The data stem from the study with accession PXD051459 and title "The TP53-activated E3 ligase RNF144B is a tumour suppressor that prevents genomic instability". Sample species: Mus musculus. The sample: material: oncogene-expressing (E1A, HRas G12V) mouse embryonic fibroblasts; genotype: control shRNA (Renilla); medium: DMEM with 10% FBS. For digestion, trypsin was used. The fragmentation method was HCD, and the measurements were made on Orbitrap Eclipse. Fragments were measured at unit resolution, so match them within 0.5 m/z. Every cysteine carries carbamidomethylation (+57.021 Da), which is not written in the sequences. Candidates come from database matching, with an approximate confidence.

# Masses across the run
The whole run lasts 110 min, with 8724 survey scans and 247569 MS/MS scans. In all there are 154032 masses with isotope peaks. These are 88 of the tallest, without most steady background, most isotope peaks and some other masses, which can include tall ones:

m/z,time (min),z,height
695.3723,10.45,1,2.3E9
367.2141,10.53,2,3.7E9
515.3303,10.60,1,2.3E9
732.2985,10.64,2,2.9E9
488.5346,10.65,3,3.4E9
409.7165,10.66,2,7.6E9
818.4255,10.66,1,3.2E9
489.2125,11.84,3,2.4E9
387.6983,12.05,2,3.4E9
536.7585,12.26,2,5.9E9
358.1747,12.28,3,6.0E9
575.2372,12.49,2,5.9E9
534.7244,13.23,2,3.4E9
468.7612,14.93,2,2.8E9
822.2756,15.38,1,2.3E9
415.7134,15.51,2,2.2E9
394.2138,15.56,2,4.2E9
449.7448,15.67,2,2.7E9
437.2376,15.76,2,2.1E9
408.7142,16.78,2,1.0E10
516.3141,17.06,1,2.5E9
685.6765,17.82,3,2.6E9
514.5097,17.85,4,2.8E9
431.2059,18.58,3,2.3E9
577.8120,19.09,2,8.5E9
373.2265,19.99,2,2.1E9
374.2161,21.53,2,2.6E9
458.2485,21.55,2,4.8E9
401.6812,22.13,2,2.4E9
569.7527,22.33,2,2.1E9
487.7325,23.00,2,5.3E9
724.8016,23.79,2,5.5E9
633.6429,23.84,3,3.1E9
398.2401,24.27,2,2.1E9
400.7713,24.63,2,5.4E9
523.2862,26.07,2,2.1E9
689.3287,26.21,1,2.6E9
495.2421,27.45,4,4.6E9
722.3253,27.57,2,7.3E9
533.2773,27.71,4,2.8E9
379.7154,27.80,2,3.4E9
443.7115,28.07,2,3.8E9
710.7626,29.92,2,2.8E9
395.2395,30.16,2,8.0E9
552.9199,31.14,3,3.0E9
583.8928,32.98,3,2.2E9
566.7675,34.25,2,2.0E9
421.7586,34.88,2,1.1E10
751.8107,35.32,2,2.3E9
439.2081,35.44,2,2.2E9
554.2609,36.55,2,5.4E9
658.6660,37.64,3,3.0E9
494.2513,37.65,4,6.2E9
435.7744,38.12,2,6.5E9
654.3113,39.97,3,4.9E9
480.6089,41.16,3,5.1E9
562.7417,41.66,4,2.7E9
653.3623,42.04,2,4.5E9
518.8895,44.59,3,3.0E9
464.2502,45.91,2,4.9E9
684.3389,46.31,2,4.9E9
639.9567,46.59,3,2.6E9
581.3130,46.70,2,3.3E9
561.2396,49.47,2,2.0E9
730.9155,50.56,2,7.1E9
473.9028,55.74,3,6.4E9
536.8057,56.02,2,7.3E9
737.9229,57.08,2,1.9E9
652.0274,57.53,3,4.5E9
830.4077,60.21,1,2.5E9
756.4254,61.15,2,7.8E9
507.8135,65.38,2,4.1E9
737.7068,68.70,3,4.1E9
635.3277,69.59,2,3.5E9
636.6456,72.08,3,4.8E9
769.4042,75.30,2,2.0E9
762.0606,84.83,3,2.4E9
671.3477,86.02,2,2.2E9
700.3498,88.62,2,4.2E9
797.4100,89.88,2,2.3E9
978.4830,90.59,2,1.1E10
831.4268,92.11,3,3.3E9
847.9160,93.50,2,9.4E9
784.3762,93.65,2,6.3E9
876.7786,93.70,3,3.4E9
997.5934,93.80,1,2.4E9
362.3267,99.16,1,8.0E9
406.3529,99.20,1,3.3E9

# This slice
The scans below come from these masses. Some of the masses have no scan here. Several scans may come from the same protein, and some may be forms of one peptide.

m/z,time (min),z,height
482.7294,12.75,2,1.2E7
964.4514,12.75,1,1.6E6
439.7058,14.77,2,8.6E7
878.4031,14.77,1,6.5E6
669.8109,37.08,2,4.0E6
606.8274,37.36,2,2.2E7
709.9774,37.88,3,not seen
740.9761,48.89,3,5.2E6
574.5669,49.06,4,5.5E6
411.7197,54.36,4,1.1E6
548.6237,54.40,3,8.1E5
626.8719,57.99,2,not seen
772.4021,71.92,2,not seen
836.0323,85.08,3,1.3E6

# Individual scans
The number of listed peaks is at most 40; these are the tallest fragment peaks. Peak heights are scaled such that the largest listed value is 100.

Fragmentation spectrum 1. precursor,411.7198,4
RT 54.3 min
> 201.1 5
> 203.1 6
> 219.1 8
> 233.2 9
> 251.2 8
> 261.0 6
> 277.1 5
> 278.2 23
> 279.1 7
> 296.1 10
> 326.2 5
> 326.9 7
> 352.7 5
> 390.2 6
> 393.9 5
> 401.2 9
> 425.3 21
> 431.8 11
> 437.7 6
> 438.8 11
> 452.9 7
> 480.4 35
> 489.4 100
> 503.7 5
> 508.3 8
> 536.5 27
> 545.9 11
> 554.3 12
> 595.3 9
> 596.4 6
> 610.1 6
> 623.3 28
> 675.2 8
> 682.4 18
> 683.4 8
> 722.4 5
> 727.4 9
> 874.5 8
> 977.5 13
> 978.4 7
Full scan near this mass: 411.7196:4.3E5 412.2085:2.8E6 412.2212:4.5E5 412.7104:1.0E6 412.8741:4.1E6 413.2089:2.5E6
Fragment assignments:
| m/z | ion |
|---|---|
| 278.2 | y2 |
| 425.3 | y3 |
| 554.3 | y4 |
| 296.1 | b3 |
| 431.8 | b8(2+) |
| 977.5 | b9 |
| 489.4 | b9(2+) |
| 545.9 | b10(2+) |
| 261.0 | y2-17 |
| 480.4 | b9-18(2+) |
| 978.4 | b9 13C |
Sequence: TGHSLRPLDIEFMK - 0.98
From: Septin-9 (Septin9, Q80UG5) (or a close relative)

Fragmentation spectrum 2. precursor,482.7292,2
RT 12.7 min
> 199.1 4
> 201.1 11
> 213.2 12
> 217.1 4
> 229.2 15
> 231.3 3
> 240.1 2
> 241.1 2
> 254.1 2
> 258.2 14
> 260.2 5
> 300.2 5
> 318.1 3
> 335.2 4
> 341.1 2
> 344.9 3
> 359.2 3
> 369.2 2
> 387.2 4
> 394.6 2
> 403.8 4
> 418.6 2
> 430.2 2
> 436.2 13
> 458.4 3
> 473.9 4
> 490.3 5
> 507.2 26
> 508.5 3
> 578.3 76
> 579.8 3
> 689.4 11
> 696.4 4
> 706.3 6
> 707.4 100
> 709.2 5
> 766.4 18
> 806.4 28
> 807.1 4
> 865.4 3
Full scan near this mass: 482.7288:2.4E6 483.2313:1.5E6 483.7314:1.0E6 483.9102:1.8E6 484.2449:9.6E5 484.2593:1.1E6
Fragment assignments:
| m/z | ion |
|---|---|
| 335.2 | y2 |
| 436.2 | y3 |
| 507.2 | y4 |
| 254.1 | y4(2+) |
| 578.3 | y5 |
| 707.4 | y6 |
| 806.4 | y7 |
| 403.8 | y7(2+) |
| 258.2 | b3 |
| 387.2 | b4 |
| 318.1 | y2-17 |
| 490.3 | y4-17 |
| 689.4 | y6-18 |
| 240.1 | b3-18 |
| 369.2 | b4-18 |
| 359.2 | a4 |
| 473.9 | prec-18(2+) |
Sequence: SAVEAATCR - 0.99
From: Pyrroline-5-carboxylate reductase 3 (Pycr3, Q9DCC4)

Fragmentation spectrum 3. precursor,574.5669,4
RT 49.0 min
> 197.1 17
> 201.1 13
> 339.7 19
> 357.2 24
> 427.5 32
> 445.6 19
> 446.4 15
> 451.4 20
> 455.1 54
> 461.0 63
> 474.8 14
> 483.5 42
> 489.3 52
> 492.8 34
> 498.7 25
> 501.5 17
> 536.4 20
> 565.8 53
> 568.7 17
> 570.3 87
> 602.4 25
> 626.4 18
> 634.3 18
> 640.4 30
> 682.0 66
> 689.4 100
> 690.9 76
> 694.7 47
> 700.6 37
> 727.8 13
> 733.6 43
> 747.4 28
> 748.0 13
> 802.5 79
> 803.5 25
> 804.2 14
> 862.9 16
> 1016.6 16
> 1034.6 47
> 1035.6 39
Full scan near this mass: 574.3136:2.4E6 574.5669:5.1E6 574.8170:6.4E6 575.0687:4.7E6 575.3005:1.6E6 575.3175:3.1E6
Fragment assignments:
| m/z | ion |
|---|---|
| 357.2 | y3 |
| 501.5 | y5 |
| 602.4 | y6 |
| 689.4 | y7 |
| 802.5 | y8 |
| 1016.6 | y10 |
| 634.3 | y12(2+) |
| 700.6 | y19(3+) |
| 733.6 | y20(3+) |
| 197.1 | b2 |
| 339.7 | b6(2+) |
| 640.4 | b11(2+) |
| 427.5 | b11(3+) |
| 690.9 | b12(2+) |
| 461.0 | b12(3+) |
| 747.4 | b13(2+) |
| 498.7 | b13(3+) |
| 804.2 | b14(2+) |
| 682.0 | b12-18(2+) |
| 536.4 | b14(3+) or a5 |
| 570.3 | prec-18(4+) |
| 803.5 | y8 13C |
Sequence: PVETHNLHTLHTILSTGSPLK - 0.99
From: Acetoacetyl-CoA synthetase (Aacs, Q9D2R0)

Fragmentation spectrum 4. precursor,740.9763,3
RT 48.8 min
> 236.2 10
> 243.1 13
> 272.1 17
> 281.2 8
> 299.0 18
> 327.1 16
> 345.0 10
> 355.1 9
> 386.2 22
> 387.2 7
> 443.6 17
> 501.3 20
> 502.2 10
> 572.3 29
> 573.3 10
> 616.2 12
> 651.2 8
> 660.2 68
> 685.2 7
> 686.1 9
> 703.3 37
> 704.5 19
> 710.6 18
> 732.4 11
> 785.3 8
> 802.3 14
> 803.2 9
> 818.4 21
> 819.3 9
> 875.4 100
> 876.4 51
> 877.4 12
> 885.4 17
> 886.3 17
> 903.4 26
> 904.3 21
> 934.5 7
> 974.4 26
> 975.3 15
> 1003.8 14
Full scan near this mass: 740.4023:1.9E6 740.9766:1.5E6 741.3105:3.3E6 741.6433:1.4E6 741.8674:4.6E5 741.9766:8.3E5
Fragment assignments:
| m/z | ion |
|---|---|
| 272.1 | y2 |
| 386.2 | y3 |
| 501.3 | y4 |
| 572.3 | y5 |
| 703.3 | y6 |
| 818.4 | y7 |
| 875.4 | y8 |
| 974.4 | y9 |
| 660.2 | y12(2+) |
| 710.6 | y13(2+) |
| 243.1 | b2 |
| 802.3 | b7 |
| 903.4 | b8 |
| 355.1 | b3-17 |
| 785.3 | b7-17 |
| 885.4 | b8-18 |
| 886.3 | b8-17 |
| 387.2 | y3 13C |
| 573.3 | y5 13C |
| 704.5 | y6 13C |
| 803.2 | b7 13C |
| 819.3 | y7 13C |
| 876.4 | y8 13C |
Sequence: NQEDSEVTPSCVGDMADNPR - 0.99
From: Septin-9 (Septin9, Q80UG5)

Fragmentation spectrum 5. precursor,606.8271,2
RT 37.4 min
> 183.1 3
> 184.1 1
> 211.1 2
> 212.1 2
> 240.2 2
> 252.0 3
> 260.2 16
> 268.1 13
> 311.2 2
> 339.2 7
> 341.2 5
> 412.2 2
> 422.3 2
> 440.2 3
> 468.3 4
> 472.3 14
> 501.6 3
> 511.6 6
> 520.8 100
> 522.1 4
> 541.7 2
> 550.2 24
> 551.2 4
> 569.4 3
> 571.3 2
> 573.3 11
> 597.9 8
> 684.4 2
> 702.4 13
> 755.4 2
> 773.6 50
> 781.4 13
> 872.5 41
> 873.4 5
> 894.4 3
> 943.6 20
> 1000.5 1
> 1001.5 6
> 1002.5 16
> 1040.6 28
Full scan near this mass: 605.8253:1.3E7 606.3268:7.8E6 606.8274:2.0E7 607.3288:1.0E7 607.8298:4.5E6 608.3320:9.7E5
Fragment assignments:
| m/z | ion |
|---|---|
| 260.2 | y2 |
| 472.3 | y4 |
| 573.3 | y5 |
| 702.4 | y6 |
| 773.6 | y7 |
| 872.5 | y8 |
| 943.6 | y9 |
| 1040.6 | y10 |
| 520.8 | y10(2+) |
| 571.3 | y11(2+) |
| 341.2 | b4 |
| 440.2 | b5 |
| 684.4 | y6-18 |
| 755.4 | y7-18 |
| 252.0 | b3-18 |
| 422.3 | b5-18 |
| 597.9 | prec-18(2+) |
| 873.4 | y8 13C |
Sequence: ATPAVAETPDIK - 0.99
From: Small ribosomal subunit protein uS7 (Rps5, P97461)

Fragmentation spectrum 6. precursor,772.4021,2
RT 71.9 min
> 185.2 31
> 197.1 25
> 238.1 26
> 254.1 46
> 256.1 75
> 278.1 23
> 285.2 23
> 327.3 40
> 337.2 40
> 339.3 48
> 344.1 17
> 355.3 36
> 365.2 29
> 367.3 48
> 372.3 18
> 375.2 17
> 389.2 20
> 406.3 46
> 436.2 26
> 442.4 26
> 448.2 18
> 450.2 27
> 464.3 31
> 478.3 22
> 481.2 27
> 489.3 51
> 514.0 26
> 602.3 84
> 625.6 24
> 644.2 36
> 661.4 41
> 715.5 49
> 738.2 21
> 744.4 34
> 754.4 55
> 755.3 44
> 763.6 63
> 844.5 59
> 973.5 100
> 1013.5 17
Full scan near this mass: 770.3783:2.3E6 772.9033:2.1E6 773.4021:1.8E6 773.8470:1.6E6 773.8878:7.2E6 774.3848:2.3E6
Fragment assignments:
| m/z | ion |
|---|---|
| 375.2 | y3 |
| 489.3 | y4 |
| 602.3 | y5 |
| 715.5 | y6 |
| 844.5 | y7 |
| 973.5 | y8 |
| 256.1 | b3 |
| 355.3 | b4 |
| 442.4 | b5 |
| 478.3 | y8-18(2+) |
| 238.1 | b3-18 |
| 337.2 | b4-18 |
| 763.6 | prec-18(2+) |
Sequence: PASVSEEELLNSIR - 0.99
From: Bifunctional methylenetetrahydrofolate dehydrogenase/cyclohydrolase, mitochondrial (Mthfd2, P18155)

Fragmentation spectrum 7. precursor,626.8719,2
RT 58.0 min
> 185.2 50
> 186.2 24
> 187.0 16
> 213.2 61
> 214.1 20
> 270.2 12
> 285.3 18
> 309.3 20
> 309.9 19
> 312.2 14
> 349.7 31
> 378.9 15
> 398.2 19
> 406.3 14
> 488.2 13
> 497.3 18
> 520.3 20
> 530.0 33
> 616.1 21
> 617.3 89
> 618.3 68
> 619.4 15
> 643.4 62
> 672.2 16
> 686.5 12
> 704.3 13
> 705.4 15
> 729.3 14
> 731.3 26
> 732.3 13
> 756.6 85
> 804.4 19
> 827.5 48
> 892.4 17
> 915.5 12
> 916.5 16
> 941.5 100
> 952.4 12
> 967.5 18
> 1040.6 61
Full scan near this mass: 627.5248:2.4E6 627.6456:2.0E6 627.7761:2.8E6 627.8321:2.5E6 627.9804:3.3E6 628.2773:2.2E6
Fragment assignments:
| m/z | ion |
|---|---|
| 643.4 | y6 |
| 756.6 | y7 |
| 378.9 | y7(2+) |
| 827.5 | y8 |
| 941.5 | y9 |
| 1040.6 | y10 |
| 213.2 | b2 |
| 312.2 | b3 |
| 497.3 | b5 |
| 398.2 | y4-18 |
| 705.4 | b7-18 |
| 185.2 | a2 |
Sequence: VLVNAIINSGPR - 0.99
From: Small ribosomal subunit protein uS7 (Rps5, P97461)

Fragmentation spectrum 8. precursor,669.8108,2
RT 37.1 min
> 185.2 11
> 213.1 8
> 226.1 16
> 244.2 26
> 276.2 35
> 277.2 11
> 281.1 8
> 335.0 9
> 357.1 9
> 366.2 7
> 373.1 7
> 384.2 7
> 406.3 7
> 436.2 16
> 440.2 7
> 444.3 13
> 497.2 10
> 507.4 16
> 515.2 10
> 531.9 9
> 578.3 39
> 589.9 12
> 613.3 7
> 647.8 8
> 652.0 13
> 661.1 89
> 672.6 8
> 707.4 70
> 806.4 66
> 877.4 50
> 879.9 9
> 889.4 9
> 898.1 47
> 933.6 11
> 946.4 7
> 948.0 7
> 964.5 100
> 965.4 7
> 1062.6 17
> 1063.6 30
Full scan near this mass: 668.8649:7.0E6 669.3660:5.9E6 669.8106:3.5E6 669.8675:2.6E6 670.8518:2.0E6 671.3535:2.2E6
Compared with scan 2, the neutral mass is about 374.16 Da heavier. The peaks in common include scan 2's y2, y3, y4, y5, y6 and y7.
Fragment assignments:
| m/z | ion |
|---|---|
| 335.0 | y2 |
| 436.2 | y3 |
| 507.4 | y4 |
| 578.3 | y5 |
| 707.4 | y6 |
| 806.4 | y7 |
| 877.4 | y8 |
| 964.5 | y9 |
| 244.2 | b3 |
| 946.4 | y9-18 |
| 589.9 | y11-18(2+) |
| 226.1 | b3-18 |
| 357.1 | b4-18 |
| 444.3 | b5-18 |
| 515.2 | b6-18 |
| 661.1 | prec-18(2+) |
| 965.4 | y9 13C |
Sequence: AATMSAVEAATCR - 0.99
From: Pyrroline-5-carboxylate reductase 3 (Pycr3, Q9DCC4)

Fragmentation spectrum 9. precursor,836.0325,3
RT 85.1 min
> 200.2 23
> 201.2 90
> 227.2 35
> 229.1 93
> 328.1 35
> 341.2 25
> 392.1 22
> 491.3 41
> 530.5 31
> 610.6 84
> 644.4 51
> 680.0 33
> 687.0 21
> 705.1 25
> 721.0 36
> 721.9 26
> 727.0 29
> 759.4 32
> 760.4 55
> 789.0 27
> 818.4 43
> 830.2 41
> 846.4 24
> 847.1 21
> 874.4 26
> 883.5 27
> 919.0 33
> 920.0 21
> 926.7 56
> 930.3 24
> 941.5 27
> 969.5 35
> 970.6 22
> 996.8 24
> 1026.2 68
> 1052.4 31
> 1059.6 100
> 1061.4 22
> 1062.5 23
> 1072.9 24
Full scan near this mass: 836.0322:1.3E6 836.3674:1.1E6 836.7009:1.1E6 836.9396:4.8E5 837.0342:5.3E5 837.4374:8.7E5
Fragment assignments:
| m/z | ion |
|---|---|
| 392.1 | y3 |
| 930.3 | y7 |
| 1061.4 | y8 |
| 644.4 | y10(2+) |
| 919.0 | y14(2+) |
| 969.5 | y15(2+) |
| 1026.2 | y16(2+) |
| 229.1 | b2 |
| 328.1 | b3 |
| 610.6 | b10(2+) |
| 789.0 | b13(2+) |
| 846.4 | b14(2+) |
| 201.2 | a2 |
| 830.2 | prec-18(3+) |
Sequence: DLVQLTHCHDPEMDFFENMK - 0.99
From: Small subunit processome component 20 homolog (Utp20, Q5XG71)

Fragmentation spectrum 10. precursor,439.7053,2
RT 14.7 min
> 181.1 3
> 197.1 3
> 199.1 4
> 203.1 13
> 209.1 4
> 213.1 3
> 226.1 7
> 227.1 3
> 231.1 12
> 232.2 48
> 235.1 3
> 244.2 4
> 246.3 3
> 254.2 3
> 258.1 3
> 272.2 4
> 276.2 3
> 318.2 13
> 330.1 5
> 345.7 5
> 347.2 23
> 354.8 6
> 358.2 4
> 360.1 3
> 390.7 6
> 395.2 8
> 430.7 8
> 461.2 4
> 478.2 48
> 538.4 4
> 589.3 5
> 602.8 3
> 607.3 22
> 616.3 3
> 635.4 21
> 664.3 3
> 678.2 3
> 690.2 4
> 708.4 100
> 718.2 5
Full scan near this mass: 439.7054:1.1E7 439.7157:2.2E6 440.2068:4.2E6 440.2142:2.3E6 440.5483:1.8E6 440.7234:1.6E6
Fragment assignments:
| m/z | ion |
|---|---|
| 272.2 | y2 |
| 635.4 | y5 |
| 318.2 | y5(2+) |
| 244.2 | b3 |
| 478.2 | b5 |
| 607.3 | b6 |
| 254.2 | y2-18 |
| 226.1 | b3-18 |
| 589.3 | b6-18 |
| 430.7 | prec-18(2+) |
Sequence: AATM(+15.99)SEPR - 0.90
From: Pyrroline-5-carboxylate reductase 3 (Pycr3, Q9DCC4)

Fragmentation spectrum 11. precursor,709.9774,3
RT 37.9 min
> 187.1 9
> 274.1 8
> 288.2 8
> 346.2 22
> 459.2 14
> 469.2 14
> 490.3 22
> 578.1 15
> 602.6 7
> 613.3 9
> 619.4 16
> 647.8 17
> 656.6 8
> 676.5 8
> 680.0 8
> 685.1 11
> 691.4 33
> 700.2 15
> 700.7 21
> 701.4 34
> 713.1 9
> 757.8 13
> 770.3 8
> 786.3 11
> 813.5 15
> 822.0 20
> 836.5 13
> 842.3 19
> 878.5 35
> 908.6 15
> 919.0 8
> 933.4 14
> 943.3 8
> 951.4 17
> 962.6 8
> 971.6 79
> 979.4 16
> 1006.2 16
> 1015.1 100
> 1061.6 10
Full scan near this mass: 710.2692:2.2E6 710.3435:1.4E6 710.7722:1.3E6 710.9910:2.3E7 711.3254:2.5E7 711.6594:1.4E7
Fragment assignments:
| m/z | ion |
|---|---|
| 346.2 | y4 |
| 459.2 | y5 |
| 619.4 | y6 |
| 908.6 | y8 |
| 680.0 | y12(2+) |
| 757.8 | y13(2+) |
| 822.0 | y14(2+) |
| 878.5 | y15(2+) |
| 943.3 | y16(2+) |
| 971.6 | y17(2+) |
| 1015.1 | y18(2+) |
| 187.1 | b2 |
| 770.3 | b7 |
| 613.3 | y11-18(2+) |
| 962.6 | y17-18(2+) |
Sequence: VSGELQRN(+0.98)GYDCECLGGGR - 0.90
From: 14 kDa phosphohistidine phosphatase (Phpt1, Q9DAK9)

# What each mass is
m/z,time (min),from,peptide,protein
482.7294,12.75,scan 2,SAVEAATCR,Pycr3
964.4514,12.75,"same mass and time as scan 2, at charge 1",SAVEAATCR,Pycr3
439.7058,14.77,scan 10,AATM(+15.99)SEPR,Pycr3
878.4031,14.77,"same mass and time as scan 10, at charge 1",AATM(+15.99)SEPR,Pycr3
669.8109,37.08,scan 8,AATMSAVEAATCR,Pycr3
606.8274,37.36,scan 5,ATPAVAETPDIK,Rps5
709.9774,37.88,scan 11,VSGELQRN(+0.98)GYDCECLGGGR,Phpt1
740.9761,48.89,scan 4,NQEDSEVTPSCVGDMADNPR,Septin9
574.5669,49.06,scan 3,PVETHNLHTLHTILSTGSPLK,Aacs
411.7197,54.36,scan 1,TGHSLRPLDIEFMK,Septin9 (or a close relative)
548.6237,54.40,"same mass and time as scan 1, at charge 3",TGHSLRPLDIEFMK,Septin9 (or a close relative)
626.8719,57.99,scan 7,VLVNAIINSGPR,Rps5
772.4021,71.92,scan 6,PASVSEEELLNSIR,Mthfd2
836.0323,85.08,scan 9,DLVQLTHCHDPEMDFFENMK,Utp20

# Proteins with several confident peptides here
- Scans 1 and 4: 2 peptides of Septin-9 (Septin9, Q80UG5). These scans cover residues 236-255 and 416-429 of its 583 residues. 1 of the peptides could also come from a close relative.
- Scans 2, 8 and 10: 3 peptides of Pyrroline-5-carboxylate reductase 3 (Pycr3, Q9DCC4). These scans cover residues 2-9 and 255-267 of its 274 residues.
- Scans 5 and 7: 2 peptides of Small ribosomal subunit protein uS7 (Rps5, P97461). These scans cover residues 7-18 and 111-122 of its 204 residues.